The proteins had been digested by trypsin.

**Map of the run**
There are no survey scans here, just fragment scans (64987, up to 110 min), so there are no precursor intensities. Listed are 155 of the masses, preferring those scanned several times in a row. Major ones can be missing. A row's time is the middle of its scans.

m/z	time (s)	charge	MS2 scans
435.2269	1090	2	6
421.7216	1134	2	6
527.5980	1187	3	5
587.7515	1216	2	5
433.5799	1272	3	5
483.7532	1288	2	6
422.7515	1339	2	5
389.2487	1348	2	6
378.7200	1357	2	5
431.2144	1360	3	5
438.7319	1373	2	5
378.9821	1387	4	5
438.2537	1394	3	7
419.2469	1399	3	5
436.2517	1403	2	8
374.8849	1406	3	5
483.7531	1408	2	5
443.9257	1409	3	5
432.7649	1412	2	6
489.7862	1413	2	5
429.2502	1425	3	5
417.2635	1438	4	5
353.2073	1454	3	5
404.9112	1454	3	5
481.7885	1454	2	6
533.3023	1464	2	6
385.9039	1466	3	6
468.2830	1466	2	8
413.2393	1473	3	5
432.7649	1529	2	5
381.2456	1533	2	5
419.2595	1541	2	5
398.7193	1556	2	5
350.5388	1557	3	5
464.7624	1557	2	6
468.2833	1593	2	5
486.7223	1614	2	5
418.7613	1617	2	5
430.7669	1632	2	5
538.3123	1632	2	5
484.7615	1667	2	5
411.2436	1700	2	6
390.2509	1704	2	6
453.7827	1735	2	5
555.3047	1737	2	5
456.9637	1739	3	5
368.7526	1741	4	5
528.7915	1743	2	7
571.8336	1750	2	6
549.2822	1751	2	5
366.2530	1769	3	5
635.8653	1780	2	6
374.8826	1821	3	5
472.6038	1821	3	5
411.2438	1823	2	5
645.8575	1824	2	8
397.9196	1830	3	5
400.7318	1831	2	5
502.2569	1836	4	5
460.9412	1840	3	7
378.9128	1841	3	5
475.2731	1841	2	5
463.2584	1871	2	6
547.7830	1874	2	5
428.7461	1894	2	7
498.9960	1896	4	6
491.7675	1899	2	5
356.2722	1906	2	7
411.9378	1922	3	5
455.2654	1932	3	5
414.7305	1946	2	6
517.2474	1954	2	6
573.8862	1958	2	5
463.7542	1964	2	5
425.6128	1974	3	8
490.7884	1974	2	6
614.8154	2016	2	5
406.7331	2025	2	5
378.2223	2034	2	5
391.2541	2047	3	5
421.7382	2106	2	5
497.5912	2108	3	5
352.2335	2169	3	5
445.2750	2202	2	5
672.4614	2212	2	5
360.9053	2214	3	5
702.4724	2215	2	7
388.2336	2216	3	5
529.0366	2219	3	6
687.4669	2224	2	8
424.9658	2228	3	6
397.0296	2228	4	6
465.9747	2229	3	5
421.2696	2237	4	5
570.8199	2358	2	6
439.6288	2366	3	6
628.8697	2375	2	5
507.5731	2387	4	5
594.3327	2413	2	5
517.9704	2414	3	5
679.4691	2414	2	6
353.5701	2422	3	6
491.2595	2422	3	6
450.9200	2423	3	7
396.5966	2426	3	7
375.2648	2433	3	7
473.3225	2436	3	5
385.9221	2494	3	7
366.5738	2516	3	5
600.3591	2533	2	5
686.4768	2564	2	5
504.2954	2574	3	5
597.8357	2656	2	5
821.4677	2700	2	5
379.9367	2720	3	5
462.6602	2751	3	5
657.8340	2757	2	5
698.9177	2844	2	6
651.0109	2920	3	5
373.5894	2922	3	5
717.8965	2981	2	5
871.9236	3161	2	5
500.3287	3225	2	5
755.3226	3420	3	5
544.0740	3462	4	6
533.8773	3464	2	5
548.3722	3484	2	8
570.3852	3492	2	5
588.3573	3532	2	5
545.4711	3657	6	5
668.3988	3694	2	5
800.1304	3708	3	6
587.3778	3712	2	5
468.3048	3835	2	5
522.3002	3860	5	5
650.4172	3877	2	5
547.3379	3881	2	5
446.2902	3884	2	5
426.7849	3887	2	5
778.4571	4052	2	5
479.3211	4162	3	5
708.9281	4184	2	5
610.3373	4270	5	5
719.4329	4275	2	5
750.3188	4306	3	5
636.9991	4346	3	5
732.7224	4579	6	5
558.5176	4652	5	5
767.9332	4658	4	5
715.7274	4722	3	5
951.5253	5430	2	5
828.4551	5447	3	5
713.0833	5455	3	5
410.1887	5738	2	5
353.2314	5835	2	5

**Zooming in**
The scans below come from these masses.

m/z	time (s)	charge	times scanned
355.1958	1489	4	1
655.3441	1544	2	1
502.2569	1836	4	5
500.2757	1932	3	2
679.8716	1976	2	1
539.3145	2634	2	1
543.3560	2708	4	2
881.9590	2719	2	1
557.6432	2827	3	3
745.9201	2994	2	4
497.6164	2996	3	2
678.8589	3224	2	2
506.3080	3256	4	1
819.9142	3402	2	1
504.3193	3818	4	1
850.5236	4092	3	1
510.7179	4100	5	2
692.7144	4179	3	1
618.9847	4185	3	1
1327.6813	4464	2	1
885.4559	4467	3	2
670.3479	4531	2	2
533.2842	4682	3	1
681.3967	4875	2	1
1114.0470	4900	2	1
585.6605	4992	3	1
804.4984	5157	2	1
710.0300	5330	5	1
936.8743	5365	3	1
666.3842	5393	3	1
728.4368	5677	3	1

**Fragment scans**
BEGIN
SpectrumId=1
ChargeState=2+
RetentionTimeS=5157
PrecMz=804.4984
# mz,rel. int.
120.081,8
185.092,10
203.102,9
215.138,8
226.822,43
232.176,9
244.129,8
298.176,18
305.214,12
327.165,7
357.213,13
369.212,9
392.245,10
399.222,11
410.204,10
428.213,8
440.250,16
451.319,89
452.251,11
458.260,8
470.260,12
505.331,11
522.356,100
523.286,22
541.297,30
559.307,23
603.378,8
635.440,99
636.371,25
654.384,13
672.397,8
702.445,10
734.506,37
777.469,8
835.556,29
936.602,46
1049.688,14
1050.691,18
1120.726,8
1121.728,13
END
Top hit: TTLTAAITTVLAK(tmtpro)
Conf.: 99%
Alternatives: none in contention
Marked peaks: y1 (451.319) | y2 (522.356) | y3 (635.440) | y4 (734.506) | y5 (835.556) | y6 (936.602) | y7 (1049.688) | y8 (1120.726) | b2 (203.102) | b6 (559.307) | b7 (672.397) | y2-NH3 (505.331) | b2-H2O (185.092) | b3-H2O (298.176) | b4-H2O (399.222) | b5-H2O (470.260) | b6-H2O (541.297) | b7-H2O (654.384) | internal TL (215.138) | internal TAA (244.129) | internal LTAA (357.213) | tag ion (305.214) | y7 isotope (1050.691)

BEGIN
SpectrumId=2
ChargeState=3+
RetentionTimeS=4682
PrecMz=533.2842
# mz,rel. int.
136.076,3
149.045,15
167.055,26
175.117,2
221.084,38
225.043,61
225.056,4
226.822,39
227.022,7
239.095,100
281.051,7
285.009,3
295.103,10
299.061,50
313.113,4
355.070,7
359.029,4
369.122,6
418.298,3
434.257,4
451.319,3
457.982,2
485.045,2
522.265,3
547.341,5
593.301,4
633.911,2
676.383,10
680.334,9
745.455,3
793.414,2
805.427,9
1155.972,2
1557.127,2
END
Top hit: (tmtpro)-Q(deam)IEEISAAFER
Conf.: 90%
Alternatives: none in contention
Marked peaks: y1 (175.117) | y4 (522.265) | y5 (593.301) | y6 (680.334) | y7 (793.414) | b1 (434.257) | b2 (547.341) | b3 (676.383) | b4 (805.427)

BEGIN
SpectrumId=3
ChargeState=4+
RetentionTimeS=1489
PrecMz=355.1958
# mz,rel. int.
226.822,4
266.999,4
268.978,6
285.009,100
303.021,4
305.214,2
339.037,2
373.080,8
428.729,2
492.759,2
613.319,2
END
Top hit: (tmtpro)-EGASRPGHFR
Conf.: 85%
Alternatives: something else - 15%
Marked peaks: y5 (613.319) | y7^2+ (428.729) | y9^2+ (492.759) | tag ion (305.214)

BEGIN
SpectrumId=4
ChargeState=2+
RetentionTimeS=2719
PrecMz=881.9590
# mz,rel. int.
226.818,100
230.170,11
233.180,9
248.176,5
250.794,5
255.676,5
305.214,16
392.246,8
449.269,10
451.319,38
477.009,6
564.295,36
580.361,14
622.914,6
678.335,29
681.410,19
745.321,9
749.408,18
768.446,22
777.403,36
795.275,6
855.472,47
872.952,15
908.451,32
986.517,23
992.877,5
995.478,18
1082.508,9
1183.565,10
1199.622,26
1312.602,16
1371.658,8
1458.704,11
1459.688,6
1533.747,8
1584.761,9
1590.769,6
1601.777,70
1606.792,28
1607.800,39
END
Top hit: (tmtpro)-SGDNVMSSTEK(tmtpro)
Conf.: 99%
Alternatives: none in contention
Marked peaks: y1 (451.319) | y2 (580.361) | y3 (681.410) | y4 (768.446) | y5 (855.472) | y6 (986.517) | y8 (1199.622) | y10 (1371.658) | b1 (392.246) | b2 (449.269) | b3 (564.295) | b4 (678.335) | b5 (777.403) | b6 (908.451) | b7 (995.478) | b8 (1082.508) | b9 (1183.565) | b10 (1312.602) | a5 (749.408) | precursor-H2O^2+ (872.952) | tag ion (305.214)

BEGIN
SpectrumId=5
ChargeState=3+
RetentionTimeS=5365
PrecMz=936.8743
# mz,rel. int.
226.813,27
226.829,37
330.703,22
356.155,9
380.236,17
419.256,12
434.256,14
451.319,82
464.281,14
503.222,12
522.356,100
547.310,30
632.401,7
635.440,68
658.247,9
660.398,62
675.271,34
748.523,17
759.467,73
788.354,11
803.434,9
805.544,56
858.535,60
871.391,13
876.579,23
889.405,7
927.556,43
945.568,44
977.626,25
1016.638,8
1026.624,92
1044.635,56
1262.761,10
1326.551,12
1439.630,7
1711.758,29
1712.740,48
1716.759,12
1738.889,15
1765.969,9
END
Top hit: (tmtpro)-NQLVVSVPSGNFGDLTAGLLAK(tmtpro)
Conf.: 99%
Alternatives: none in contention
Marked peaks: y1 (451.319) | y2 (522.356) | y3 (635.440) | y4 (748.523) | y5 (805.544) | y6 (876.579) | y7 (977.626) | y10 (1262.761) | b1 (419.256) | b2 (547.310) | b3 (660.398) | b4 (759.467) | b5 (858.535) | b6 (945.568) | b7 (1044.635) | b6-H2O (927.556) | b7-H2O (1026.624) | a3 (632.401) | a7 (1016.638) | internal PSGN (356.155) | internal PSGNF (503.222)

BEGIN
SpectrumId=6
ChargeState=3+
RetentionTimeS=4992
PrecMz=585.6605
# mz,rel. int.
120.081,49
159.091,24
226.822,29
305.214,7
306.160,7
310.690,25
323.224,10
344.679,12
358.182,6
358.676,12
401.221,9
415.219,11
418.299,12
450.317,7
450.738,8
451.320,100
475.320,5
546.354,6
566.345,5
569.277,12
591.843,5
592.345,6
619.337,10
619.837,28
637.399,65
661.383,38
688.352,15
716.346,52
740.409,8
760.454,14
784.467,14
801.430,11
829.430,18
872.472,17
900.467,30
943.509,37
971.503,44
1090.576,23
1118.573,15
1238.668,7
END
Top hit: NSRPNFLAAFWK(tmtpro)
Conf.: 99%
Alternatives: none in contention
Marked peaks: y1 (451.320) | y2 (637.399) | y3 (784.467) | b3 (358.182) | b5 (569.277) | b6 (716.346) | b6^2+ (358.676) | b7 (829.430) | b7^2+ (415.219) | b8 (900.467) | b8^2+ (450.738) | b9 (971.503) | b10 (1118.573) | y2-NH3^2+ (310.690) | a6 (688.352) | a7 (801.430) | a8 (872.472) | a9 (943.509) | a10 (1090.576) | Imm-F (120.081) | Imm-W (159.091) | tag ion (305.214)

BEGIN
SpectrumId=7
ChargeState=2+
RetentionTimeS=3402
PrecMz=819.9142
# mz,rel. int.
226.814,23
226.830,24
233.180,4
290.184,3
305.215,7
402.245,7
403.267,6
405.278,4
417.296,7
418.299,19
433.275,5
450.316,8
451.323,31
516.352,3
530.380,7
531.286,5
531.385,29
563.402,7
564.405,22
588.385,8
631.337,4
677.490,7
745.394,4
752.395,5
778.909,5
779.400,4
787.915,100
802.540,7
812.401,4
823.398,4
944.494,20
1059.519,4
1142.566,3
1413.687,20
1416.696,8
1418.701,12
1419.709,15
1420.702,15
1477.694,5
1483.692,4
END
Top hit: (tmtpro)-QM(ox)DQWVELNR
Conf.: 90%
Alternatives: none in contention
Marked peaks: y3 (402.245) | y4 (531.286) | y7 (944.494) | y8 (1059.519) | b1 (433.275) | b4 (823.398) | b3-CH4SO (631.337) | a1 (405.278) | precursor-CH4SO^2+ (787.915) | tag ion (305.215)

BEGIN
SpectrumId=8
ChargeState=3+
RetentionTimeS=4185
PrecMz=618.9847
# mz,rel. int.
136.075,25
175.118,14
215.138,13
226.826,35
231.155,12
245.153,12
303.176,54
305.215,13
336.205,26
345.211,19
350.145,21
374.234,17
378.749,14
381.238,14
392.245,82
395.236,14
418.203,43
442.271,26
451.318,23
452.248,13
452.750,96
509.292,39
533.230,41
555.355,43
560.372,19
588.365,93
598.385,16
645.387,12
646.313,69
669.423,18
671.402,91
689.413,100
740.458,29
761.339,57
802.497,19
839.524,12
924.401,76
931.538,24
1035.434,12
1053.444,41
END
Top hit: (tmtpro)-SPVTLEYDLDDAGR
Conf.: 99%
Alternatives: none in contention
Marked peaks: y1 (175.118) | y3 (303.176) | y4 (418.203) | y5 (533.230) | y6 (646.313) | y7 (761.339) | y8 (924.401) | y9 (1053.444) | b1 (392.245) | b3 (588.365) | b4 (689.413) | b5 (802.497) | b6 (931.538) | y9-H2O (1035.434) | b4-H2O (671.402) | a3 (560.372) | internal TL (215.138) | Imm-Y (136.075) | tag ion (305.215)

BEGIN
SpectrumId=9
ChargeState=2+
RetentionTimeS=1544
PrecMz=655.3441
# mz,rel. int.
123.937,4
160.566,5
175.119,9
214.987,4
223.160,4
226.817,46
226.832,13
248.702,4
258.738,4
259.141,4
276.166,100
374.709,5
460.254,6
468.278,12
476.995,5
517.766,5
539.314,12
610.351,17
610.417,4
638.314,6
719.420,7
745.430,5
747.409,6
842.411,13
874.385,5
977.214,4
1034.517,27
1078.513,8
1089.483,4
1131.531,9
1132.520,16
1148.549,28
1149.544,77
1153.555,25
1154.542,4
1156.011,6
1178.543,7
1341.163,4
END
Top hit: (tmtpro)-YAAHTADTR
Conf.: 99%
Alternatives: none in contention
Marked peaks: y1 (175.119) | y2 (276.166) | y8 (842.411) | b1 (468.278) | b2 (539.314) | b3 (610.351) | b4 (747.409) | b6^2+ (460.254) | b7 (1034.517) | b7^2+ (517.766) | y2-NH3 (259.141) | a4 (719.420)

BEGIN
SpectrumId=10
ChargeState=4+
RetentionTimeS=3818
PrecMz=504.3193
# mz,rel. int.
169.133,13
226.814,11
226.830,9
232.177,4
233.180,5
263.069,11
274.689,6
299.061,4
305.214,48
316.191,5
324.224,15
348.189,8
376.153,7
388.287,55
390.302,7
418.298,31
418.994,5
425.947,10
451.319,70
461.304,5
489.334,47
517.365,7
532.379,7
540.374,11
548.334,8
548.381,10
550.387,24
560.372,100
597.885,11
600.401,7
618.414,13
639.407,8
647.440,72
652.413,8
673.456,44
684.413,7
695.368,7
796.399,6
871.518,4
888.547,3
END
Top hit: (tmtpro)-IAALM(ox)DK(tmtpro)PVK(tmtpro)
Conf.: 99%
Alternatives: none in contention
Marked peaks: y1 (451.319) | y2 (550.387) | y3 (647.440) | y3^2+ (324.224) | y4^2+ (540.374) | y5^2+ (597.885) | b1 (418.298) | b2 (489.334) | b3 (560.372) | b4 (673.456) | b7^2+ (684.413) | b6-CH4SO (871.518) | a1 (390.302) | a3 (532.379) | internal M(ox)D (263.069) | internal LM(ox)D (376.153) | internal DK(tmtpro) (548.334) | internal M(ox)DK(tmtpro) (695.368) | tag ion (305.214)

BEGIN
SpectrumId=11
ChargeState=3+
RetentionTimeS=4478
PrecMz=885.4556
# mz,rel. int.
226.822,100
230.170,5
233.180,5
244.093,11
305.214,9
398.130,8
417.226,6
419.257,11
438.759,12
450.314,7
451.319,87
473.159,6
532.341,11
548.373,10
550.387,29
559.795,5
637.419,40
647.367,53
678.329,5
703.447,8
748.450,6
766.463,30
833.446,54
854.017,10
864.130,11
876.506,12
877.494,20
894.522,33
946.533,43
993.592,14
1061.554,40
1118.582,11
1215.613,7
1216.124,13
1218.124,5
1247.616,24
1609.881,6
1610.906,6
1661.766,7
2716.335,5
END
Top hit: (tmtpro)-NIDWLDGEGNDQVQESVK(tmtpro)
Conf.: 99%
Alternatives: none in contention
Marked peaks: y1 (451.319) | y2 (550.387) | y3 (637.419) | y4 (766.463) | y5 (894.522) | y6 (993.592) | b1 (419.257) | b2 (532.341) | b3 (647.367) | b4 (833.446) | b5 (946.533) | b6 (1061.554) | b7 (1118.582) | b8 (1247.616) | b12 (1661.766) | y4-H2O (748.450) | y5-H2O (876.506) | y5-NH3 (877.494) | y5-H2O^2+ (438.759) | internal DQ (244.093) | tag ion (305.214)

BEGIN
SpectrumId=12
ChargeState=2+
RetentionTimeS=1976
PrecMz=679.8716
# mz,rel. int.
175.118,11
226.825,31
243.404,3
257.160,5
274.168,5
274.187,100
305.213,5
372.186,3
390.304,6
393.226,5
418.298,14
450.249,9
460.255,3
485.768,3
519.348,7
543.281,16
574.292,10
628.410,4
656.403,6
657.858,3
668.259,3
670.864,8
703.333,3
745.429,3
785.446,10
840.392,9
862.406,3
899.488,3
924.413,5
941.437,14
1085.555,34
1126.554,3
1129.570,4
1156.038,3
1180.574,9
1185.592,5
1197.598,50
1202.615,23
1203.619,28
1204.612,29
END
Top hit: (tmtpro)-LTHENADVR
Conf.: 99%
Alternatives: none in contention
Marked peaks: y1 (175.118) | y2 (274.187) | y4 (460.255) | y5 (574.292) | y6 (703.333) | y7 (840.392) | y8 (941.437) | b1 (418.298) | b2 (519.348) | b3 (656.403) | b4 (785.446) | b4^2+ (393.226) | b5 (899.488) | b5^2+ (450.249) | b6^2+ (485.768) | b7 (1085.555) | b7^2+ (543.281) | y2-NH3 (257.160) | y3-NH3 (372.186) | y8-NH3 (924.413) | a1 (390.304) | a3 (628.410) | precursor-H2O^2+ (670.864) | tag ion (305.213)

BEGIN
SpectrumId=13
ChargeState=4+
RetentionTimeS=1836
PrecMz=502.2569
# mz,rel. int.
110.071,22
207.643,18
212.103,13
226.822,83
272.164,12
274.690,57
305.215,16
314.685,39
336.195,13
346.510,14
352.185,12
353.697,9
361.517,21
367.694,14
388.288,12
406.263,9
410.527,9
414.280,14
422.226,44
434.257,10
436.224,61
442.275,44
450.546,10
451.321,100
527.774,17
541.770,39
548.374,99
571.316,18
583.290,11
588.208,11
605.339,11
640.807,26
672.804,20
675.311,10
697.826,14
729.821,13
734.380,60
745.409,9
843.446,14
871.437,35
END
Top hit: (tmtpro)-HYEHPNM(ox)DNPK(tmtpro)
Conf.: 99%
Alternatives: none in contention
Marked peaks: y1 (451.321) | y2 (548.374) | y2^2+ (274.690) | b1 (442.275) | b2 (605.339) | b3 (734.380) | b3^2+ (367.694) | b4 (871.437) | b4^2+ (436.224) | b6^2+ (541.770) | b6^3+ (361.517) | b7^3+ (410.527) | b8^2+ (672.804) | b9^2+ (729.821) | a1 (414.280) | a4 (843.446) | internal PN (212.103) | internal PNM(ox)DN (588.208) | Imm-H (110.071) | tag ion (305.215)

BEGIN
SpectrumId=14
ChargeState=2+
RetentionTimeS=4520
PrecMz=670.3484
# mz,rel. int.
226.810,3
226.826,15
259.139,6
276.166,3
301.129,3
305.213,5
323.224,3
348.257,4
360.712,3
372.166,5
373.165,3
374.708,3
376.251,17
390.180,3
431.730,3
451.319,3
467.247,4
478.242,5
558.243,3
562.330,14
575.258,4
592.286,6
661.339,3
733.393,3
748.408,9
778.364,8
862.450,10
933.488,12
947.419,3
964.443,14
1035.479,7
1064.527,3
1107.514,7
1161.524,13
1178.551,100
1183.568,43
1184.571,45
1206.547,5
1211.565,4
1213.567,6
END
Top hit: (tmtpro)-AWWNAMTR
Conf.: 99%
Alternatives: none in contention
Marked peaks: y2 (276.166) | y4 (478.242) | y5 (592.286) | y6 (778.364) | y7 (964.443) | b1 (376.251) | b2 (562.330) | b3 (748.408) | b4 (862.450) | b5 (933.488) | b6 (1064.527) | y2-NH3 (259.139) | y3-NH3 (390.180) | y5-NH3 (575.258) | y7-NH3 (947.419) | a1 (348.257) | precursor-H2O^2+ (661.339) | internal WNA (372.166) | internal WWNA (558.243) | tag ion (305.213)

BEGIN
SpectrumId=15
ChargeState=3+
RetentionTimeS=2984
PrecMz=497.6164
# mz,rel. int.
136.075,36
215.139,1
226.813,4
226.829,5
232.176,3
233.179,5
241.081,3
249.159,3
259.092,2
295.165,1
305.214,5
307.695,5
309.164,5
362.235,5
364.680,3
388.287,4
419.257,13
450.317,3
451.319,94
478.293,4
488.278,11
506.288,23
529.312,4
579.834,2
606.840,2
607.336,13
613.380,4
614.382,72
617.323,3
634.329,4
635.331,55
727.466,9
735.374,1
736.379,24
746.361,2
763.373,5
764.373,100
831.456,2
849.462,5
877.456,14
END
Top hit: (tmtpro)-GGSEELYK(tmtpro)
Conf.: 99%
Alternatives: none in contention
Marked peaks: y1 (451.319) | y2 (614.382) | y2^2+ (307.695) | y3 (727.466) | b1 (362.235) | b2 (419.257) | b3 (506.288) | b4 (635.331) | b5 (764.373) | b6 (877.456) | b3-H2O (488.278) | b4-H2O (617.323) | b5-H2O (746.361) | a3 (478.293) | a4 (607.336) | a5 (736.379) | a6 (849.462) | internal EE-H2O (241.081) | internal EE (259.092) | Imm-Y (136.075) | tag ion (305.214)

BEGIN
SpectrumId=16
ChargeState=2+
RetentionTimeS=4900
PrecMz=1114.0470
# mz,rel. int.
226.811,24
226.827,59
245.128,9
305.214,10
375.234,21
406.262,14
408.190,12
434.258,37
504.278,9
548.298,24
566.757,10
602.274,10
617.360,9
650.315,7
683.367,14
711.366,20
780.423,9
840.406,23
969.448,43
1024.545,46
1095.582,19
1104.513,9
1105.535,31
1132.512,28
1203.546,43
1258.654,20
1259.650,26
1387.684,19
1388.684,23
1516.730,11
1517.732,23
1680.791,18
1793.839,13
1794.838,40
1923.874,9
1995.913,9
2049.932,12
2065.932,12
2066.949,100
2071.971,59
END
Top hit: (tmtpro)-ENYEEYAPFYLETVR
Conf.: 99%
Alternatives: none in contention
Marked peaks: y3 (375.234) | y4 (504.278) | y5 (617.360) | y6 (780.423) | y8 (1024.545) | y9 (1095.582) | y10 (1258.654) | y11 (1387.684) | y12 (1516.730) | y14 (1793.839) | b1 (434.258) | b2 (548.298) | b3 (711.366) | b4 (840.406) | b5 (969.448) | b6 (1132.512) | b7 (1203.546) | a1 (406.262) | a3 (683.367) | a6 (1104.513) | precursor-NH3^2+ (1105.535) | internal PF (245.128) | internal PFY (408.190) | internal PFYLE (650.315) | tag ion (305.214) | y10 isotope (1259.650) | y11 isotope (1388.684)

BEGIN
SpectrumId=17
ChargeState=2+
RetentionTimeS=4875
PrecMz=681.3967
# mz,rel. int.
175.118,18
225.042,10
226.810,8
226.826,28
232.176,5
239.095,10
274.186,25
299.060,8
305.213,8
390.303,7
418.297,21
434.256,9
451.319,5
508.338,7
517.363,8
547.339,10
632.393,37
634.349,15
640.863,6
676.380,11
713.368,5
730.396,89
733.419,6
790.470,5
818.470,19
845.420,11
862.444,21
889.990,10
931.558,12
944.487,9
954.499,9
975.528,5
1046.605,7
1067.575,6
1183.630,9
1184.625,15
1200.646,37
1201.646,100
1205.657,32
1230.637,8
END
Top hit: (tmtpro)-LVDWLQQR
Conf.: 99%
Alternatives: none in contention
Marked peaks: y1 (175.118) | y5 (730.396) | y6 (845.420) | y7 (944.487) | b1 (418.297) | b2 (517.363) | b3 (632.393) | b4 (818.470) | b5 (931.558) | y5-NH3 (713.368) | a1 (390.303) | a4 (790.470) | tag ion (305.213)

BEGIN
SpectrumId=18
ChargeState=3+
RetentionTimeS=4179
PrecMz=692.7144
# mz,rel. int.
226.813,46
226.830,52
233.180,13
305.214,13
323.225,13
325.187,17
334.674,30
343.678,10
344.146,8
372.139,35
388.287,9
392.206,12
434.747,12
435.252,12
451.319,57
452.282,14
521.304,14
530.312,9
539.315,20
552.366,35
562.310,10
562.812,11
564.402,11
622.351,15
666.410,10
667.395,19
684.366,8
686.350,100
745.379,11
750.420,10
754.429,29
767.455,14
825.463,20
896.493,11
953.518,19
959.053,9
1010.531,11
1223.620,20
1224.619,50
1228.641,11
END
Top hit: (tmtpro)-FSM(ox)PLNIGAASDTK(tmtpro)
Conf.: 99%
Alternatives: none in contention
Marked peaks: y1 (451.319) | y2 (552.366) | y3 (667.395) | y4 (754.429) | y5 (825.463) | y7 (953.518) | b1 (452.282) | b2 (539.315) | b3 (686.350) | b5 (896.493) | b6 (1010.531) | b2-H2O (521.304) | b3-CH4SO (622.351) | internal PLN (325.187) | tag ion (305.214)

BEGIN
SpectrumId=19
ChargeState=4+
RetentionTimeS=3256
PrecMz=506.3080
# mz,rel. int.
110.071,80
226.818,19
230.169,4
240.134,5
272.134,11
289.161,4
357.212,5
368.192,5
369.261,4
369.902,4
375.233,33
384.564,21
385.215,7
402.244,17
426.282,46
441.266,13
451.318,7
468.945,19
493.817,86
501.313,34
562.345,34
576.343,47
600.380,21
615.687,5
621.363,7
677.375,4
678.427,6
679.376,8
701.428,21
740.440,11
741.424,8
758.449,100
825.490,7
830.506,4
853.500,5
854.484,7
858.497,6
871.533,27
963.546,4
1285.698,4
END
Top hit: (tmtpro)-K(tmtpro)GGYHLGTVVLNR
Conf.: 99%
Alternatives: none in contention
Marked peaks: y2 (289.161) | y3 (402.244) | y4 (501.313) | y5 (600.380) | y6 (701.428) | y7 (758.449) | y8 (871.533) | y12 (1285.698) | b1^2+ (369.261) | b3^2+ (426.282) | b5^2+ (576.343) | b5^3+ (384.564) | b7^3+ (441.266) | y2-NH3 (272.134) | y3-NH3 (385.215) | y7-H2O (740.440) | y7-NH3 (741.424) | internal GTVV (357.212) | Imm-H (110.071)

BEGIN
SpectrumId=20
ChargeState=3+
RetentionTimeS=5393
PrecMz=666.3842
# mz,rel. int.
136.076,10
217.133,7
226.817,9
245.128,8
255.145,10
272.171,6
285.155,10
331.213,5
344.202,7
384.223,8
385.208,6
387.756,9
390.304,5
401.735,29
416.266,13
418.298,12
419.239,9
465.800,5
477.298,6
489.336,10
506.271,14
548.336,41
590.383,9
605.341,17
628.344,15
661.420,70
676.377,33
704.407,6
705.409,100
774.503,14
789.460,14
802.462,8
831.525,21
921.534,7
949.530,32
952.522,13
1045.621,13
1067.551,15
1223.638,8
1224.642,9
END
Top hit: (tmtpro)-TAALIGVDYLAVSFPR
Conf.: 99%
Alternatives: none in contention
Marked peaks: y2 (272.171) | y3 (419.239) | y4 (506.271) | y5 (605.341) | y6 (676.377) | y7 (789.460) | y8 (952.522) | y9 (1067.551) | y11 (1223.638) | b2 (477.298) | b3 (548.336) | b4 (661.420) | b5 (774.503) | b6 (831.525) | b8 (1045.621) | y2-NH3 (255.145) | y4-NH3^2+ (245.128) | internal IGVD (385.208) | Imm-Y (136.076) | y11 isotope (1224.642)

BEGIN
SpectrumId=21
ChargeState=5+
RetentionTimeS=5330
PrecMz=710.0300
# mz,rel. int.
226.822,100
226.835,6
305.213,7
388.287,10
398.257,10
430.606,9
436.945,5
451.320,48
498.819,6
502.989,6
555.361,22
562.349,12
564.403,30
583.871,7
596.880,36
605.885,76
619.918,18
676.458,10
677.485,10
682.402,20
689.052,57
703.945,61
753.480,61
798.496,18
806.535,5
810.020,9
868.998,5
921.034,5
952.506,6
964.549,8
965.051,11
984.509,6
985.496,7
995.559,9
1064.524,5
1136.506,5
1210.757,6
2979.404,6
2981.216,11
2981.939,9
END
Top hit: (tmtpro)-AK(tmtpro)STLTPVVISNMDEIK(tmtpro)ELIK(tmtpro)
Conf.: 99%
Alternatives: none in contention
Marked peaks: y1 (451.320) | y2 (564.403) | y3 (677.485) | y4 (806.535) | y5^2+ (619.918) | y6^2+ (676.458) | y8^2+ (798.496) | y10^2+ (921.034) | y11^2+ (964.549) | b4^2+ (498.819) | b5^2+ (555.361) | b6 (1210.757) | b6^2+ (605.885) | b8^2+ (703.945) | b9^2+ (753.480) | b10^2+ (810.020) | b6-H2O^2+ (596.880) | internal K(tmtpro)E (562.349) | tag ion (305.213) | y11^2+ isotope (965.051)

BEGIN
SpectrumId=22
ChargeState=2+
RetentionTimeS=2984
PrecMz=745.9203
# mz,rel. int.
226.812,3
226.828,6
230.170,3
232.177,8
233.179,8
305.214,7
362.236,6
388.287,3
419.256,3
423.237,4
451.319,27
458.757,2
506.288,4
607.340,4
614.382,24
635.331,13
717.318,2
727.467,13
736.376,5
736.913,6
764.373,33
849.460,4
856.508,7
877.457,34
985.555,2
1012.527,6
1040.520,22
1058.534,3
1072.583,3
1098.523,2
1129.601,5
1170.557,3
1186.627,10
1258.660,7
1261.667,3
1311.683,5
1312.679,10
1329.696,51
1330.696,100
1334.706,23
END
Same neutral mass as scan 15, at another charge and at about the same time. Shared peaks include that scan's b2, b3, b4, b5, b6, y1, y2 and y3.
Top hit: (tmtpro)-GGSEELYK(tmtpro)
Conf.: 99%
Alternatives: none in contention
Marked peaks: y1 (451.319) | y2 (614.382) | y3 (727.467) | y4 (856.508) | y5 (985.555) | y6 (1072.583) | y7 (1129.601) | b1 (362.236) | b2 (419.256) | b3 (506.288) | b4 (635.331) | b5 (764.373) | b6 (877.457) | b7 (1040.520) | a4 (607.340) | a5 (736.376) | a6 (849.460) | a7 (1012.527) | precursor-H2O^2+ (736.913) | tag ion (305.214)

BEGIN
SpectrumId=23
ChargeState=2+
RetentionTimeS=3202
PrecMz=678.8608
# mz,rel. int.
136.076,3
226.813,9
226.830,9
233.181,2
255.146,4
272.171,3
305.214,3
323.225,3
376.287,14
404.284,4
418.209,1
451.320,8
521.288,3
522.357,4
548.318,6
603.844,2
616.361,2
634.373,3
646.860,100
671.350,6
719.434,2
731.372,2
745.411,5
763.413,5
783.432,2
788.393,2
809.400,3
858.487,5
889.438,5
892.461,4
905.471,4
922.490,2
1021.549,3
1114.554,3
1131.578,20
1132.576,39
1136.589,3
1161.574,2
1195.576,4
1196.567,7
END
Top hit: (tmtpro)-VM(ox)EELYPR
Conf.: 90%
Alternatives: none in contention
Marked peaks: y2 (272.171) | y4 (548.318) | b1 (404.284) | b4 (809.400) | b5 (922.490) | y2-NH3 (255.146) | y3-NH3 (418.209) | y6-H2O (788.393) | y7-CH4SO (889.438) | b3-CH4SO (616.361) | b5-CH4SO (858.487) | b6-CH4SO (1021.549) | a1 (376.287) | precursor-CH4SO^2+ (646.860) | Imm-Y (136.076) | tag ion (305.214)

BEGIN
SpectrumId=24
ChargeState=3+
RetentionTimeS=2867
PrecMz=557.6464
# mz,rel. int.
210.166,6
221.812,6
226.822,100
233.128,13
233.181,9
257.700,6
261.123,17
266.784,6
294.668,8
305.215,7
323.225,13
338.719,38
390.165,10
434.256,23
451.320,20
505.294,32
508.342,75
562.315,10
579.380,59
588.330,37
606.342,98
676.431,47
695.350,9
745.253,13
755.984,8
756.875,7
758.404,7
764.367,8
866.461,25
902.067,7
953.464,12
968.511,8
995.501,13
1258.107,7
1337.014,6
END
Top hit: (tmtpro)-EATPYEPAGK(tmtpro)
Conf.: 99%
Alternatives: none in contention
Marked peaks: y1 (451.320) | y2 (508.342) | y3 (579.380) | y4 (676.431) | y4^2+ (338.719) | b1 (434.256) | b2 (505.294) | b3 (606.342) | b5 (866.461) | b6 (995.501) | b3-H2O (588.330) | internal PY-CO (233.128) | internal PY (261.123) | internal PYE (390.165) | tag ion (305.215)

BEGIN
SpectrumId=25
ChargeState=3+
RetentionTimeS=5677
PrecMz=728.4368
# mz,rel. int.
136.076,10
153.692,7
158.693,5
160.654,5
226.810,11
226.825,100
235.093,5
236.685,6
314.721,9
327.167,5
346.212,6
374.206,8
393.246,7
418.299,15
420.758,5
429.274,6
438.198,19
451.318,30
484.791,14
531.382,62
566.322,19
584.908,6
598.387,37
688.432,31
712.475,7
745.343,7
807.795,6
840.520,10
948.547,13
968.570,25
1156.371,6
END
Top hit: (tmtpro)-ILPPDQYVELLFK(tmtpro)
Conf.: 99%
Alternatives: none in contention
Marked peaks: y1 (451.318) | y2 (598.387) | b1 (418.299) | b2 (531.382) | b5 (840.520) | b6 (968.570) | internal PPDQ (438.198) | Imm-Y (136.076)

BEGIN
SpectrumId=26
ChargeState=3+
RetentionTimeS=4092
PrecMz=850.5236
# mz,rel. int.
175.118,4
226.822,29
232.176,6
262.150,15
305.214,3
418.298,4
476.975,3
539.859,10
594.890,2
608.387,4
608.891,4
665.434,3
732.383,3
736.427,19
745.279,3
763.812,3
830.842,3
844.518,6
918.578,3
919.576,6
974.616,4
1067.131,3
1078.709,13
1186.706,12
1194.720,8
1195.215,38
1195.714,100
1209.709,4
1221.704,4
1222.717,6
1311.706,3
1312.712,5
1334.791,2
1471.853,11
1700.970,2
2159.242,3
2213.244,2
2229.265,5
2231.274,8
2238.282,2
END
Top hit: (tmtpro)-LK(tmtpro)LDHLGK(tmtpro)EVLESR
Conf.: 99%
Alternatives: none in contention
Marked peaks: y1 (175.118) | y2 (262.150) | y6 (732.383) | y8 (1221.704) | y9 (1334.791) | y10 (1471.853) | y10^2+ (736.427) | b1 (418.298) | b4 (1078.709) | b4^2+ (539.859) | b5^2+ (608.387) | precursor-H2O^3+ (844.518) | tag ion (305.214) | b5^2+ isotope (608.891)

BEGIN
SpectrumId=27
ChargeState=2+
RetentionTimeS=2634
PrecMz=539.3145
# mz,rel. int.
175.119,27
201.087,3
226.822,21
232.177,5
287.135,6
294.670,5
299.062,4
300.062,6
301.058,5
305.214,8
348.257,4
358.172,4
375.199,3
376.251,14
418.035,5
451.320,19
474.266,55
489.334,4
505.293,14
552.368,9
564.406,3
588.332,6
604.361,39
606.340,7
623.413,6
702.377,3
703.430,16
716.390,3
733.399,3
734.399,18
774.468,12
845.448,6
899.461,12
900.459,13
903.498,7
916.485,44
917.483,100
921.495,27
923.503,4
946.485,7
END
Top hit: (tmtpro)-AIDVAER
Conf.: 99%
Alternatives: none in contention
Marked peaks: y1 (175.119) | y3 (375.199) | y4 (474.266) | y6 (702.377) | b1 (376.251) | b2 (489.334) | b3 (604.361) | b4 (703.430) | b5 (774.468) | y2-NH3 (287.135) | y3-NH3 (358.172) | a1 (348.257) | tag ion (305.214)

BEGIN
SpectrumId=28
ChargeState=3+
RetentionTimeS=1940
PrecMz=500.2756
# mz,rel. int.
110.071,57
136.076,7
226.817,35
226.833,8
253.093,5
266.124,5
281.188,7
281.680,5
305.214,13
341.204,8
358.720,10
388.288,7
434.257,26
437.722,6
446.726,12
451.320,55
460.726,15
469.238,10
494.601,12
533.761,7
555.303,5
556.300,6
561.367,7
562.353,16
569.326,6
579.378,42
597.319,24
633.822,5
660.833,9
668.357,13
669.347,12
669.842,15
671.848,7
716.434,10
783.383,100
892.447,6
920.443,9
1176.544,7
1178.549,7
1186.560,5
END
Top hit: (tmtpro)-EYADHQK(tmtpro)
Conf.: 99%
Alternatives: none in contention
Marked peaks: y1 (451.320) | y2 (579.378) | y3 (716.434) | y3^2+ (358.720) | b1 (434.257) | b2 (597.319) | b3 (668.357) | b4 (783.383) | b5 (920.443) | b5^2+ (460.726) | y2-H2O (561.367) | y2-NH3 (562.353) | y2-NH3^2+ (281.680) | a2 (569.326) | a5 (892.447) | precursor-NH3^3+ (494.601) | internal DH (253.093) | internal HQ (266.124) | Imm-H (110.071) | Imm-Y (136.076) | tag ion (305.214)

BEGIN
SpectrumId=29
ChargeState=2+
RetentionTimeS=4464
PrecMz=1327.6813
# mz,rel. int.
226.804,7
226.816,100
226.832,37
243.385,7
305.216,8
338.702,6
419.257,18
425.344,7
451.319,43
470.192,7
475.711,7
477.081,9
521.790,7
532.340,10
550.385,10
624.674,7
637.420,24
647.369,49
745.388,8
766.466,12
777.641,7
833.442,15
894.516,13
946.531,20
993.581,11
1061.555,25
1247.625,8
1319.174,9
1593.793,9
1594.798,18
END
Same neutral mass as scan 11, at another charge and at about the same time. Shared peaks include scan 11's b6, b8, y1, y2, y3, y4, y5 and y6.
Top hit: (tmtpro)-NIDWLDGEGNDQVQESVK(tmtpro)
Conf.: 99%
Alternatives: none in contention
Marked peaks: y1 (451.319) | y2 (550.385) | y3 (637.420) | y4 (766.466) | y5 (894.516) | y6 (993.581) | y12 (1593.793) | b1 (419.257) | b2 (532.340) | b3 (647.369) | b4 (833.442) | b5 (946.531) | b6 (1061.555) | b8 (1247.625) | precursor-NH3^2+ (1319.174) | tag ion (305.216)

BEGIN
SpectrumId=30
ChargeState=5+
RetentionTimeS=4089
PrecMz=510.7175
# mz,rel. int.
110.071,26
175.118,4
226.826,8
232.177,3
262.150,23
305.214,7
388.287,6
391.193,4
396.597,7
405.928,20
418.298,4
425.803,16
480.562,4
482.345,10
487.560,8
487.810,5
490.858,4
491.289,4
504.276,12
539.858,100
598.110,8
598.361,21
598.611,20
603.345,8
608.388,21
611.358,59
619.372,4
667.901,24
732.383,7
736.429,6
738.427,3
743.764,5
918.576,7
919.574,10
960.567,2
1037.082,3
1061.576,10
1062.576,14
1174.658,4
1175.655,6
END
Same neutral mass as scan 26, in a different charge state and at about the same time. The peaks in common include that scan's b1, b4^2+, b5^2+, y1, y2, y6 and y10^2+.
Top hit: (tmtpro)-LK(tmtpro)LDHLGK(tmtpro)EVLESR
Conf.: 99%
Alternatives: none in contention
Marked peaks: y1 (175.118) | y2 (262.150) | y3 (391.193) | y4 (504.276) | y5 (603.345) | y6 (732.383) | y8^2+ (611.358) | y9^2+ (667.901) | y10^2+ (736.429) | y10^3+ (491.289) | b1 (418.298) | b2^2+ (425.803) | b3^2+ (482.345) | b4^2+ (539.858) | b5^2+ (608.388) | b5^3+ (405.928) | internal GK(tmtpro)E (619.372) | Imm-H (110.071) | tag ion (305.214)

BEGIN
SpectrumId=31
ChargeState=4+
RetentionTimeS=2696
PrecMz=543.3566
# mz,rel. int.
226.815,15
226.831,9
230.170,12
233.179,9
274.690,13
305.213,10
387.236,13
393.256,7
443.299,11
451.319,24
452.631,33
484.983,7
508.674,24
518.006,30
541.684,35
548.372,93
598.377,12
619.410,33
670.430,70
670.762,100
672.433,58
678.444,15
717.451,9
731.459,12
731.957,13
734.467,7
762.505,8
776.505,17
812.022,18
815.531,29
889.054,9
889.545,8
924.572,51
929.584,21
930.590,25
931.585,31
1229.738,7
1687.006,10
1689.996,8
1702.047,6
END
Top hit: (tmtpro)-K(tmtpro)GK(tmtpro)EPVAPK(tmtpro)
Conf.: 99%
Alternatives: none in contention
Marked peaks: y1 (451.319) | y2 (548.372) | y2^2+ (274.690) | y3 (619.410) | y5 (815.531) | y8^2+ (717.451) | b4^2+ (678.444) | b4^3+ (452.631) | b5^3+ (484.983) | b6^2+ (776.505) | b6^3+ (518.006) | b7^2+ (812.022) | b7^3+ (541.684) | tag ion (305.213)

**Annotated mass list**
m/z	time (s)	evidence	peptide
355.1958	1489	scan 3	(tmtpro)-EGASRPGHFR
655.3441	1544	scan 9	(tmtpro)-YAAHTADTR
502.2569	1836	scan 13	(tmtpro)-HYEHPNM(ox)DNPK(tmtpro)
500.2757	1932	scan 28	(tmtpro)-EYADHQK(tmtpro)
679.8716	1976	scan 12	(tmtpro)-LTHENADVR
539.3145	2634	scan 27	(tmtpro)-AIDVAER
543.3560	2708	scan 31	(tmtpro)-K(tmtpro)GK(tmtpro)EPVAPK(tmtpro)
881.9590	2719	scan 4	(tmtpro)-SGDNVMSSTEK(tmtpro)
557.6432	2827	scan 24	(tmtpro)-EATPYEPAGK(tmtpro)
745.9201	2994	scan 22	(tmtpro)-GGSEELYK(tmtpro)
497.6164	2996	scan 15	(tmtpro)-GGSEELYK(tmtpro)
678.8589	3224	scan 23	(tmtpro)-VM(ox)EELYPR
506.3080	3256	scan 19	(tmtpro)-K(tmtpro)GGYHLGTVVLNR
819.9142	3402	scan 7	(tmtpro)-QM(ox)DQWVELNR
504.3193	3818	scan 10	(tmtpro)-IAALM(ox)DK(tmtpro)PVK(tmtpro)
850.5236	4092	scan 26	(tmtpro)-LK(tmtpro)LDHLGK(tmtpro)EVLESR
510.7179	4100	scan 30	(tmtpro)-LK(tmtpro)LDHLGK(tmtpro)EVLESR
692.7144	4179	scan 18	(tmtpro)-FSM(ox)PLNIGAASDTK(tmtpro)
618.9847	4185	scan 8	(tmtpro)-SPVTLEYDLDDAGR
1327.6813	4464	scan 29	(tmtpro)-NIDWLDGEGNDQVQESVK(tmtpro)
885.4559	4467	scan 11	(tmtpro)-NIDWLDGEGNDQVQESVK(tmtpro)
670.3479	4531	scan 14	(tmtpro)-AWWNAMTR
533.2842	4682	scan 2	(tmtpro)-Q(deam)IEEISAAFER
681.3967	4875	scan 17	(tmtpro)-LVDWLQQR
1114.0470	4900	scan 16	(tmtpro)-ENYEEYAPFYLETVR
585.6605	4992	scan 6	NSRPNFLAAFWK(tmtpro)
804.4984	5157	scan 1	TTLTAAITTVLAK(tmtpro)
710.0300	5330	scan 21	(tmtpro)-AK(tmtpro)STLTPVVISNMDEIK(tmtpro)ELIK(tmtpro)
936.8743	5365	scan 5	(tmtpro)-NQLVVSVPSGNFGDLTAGLLAK(tmtpro)
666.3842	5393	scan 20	(tmtpro)-TAALIGVDYLAVSFPR
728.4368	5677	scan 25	(tmtpro)-ILPPDQYVELLFK(tmtpro)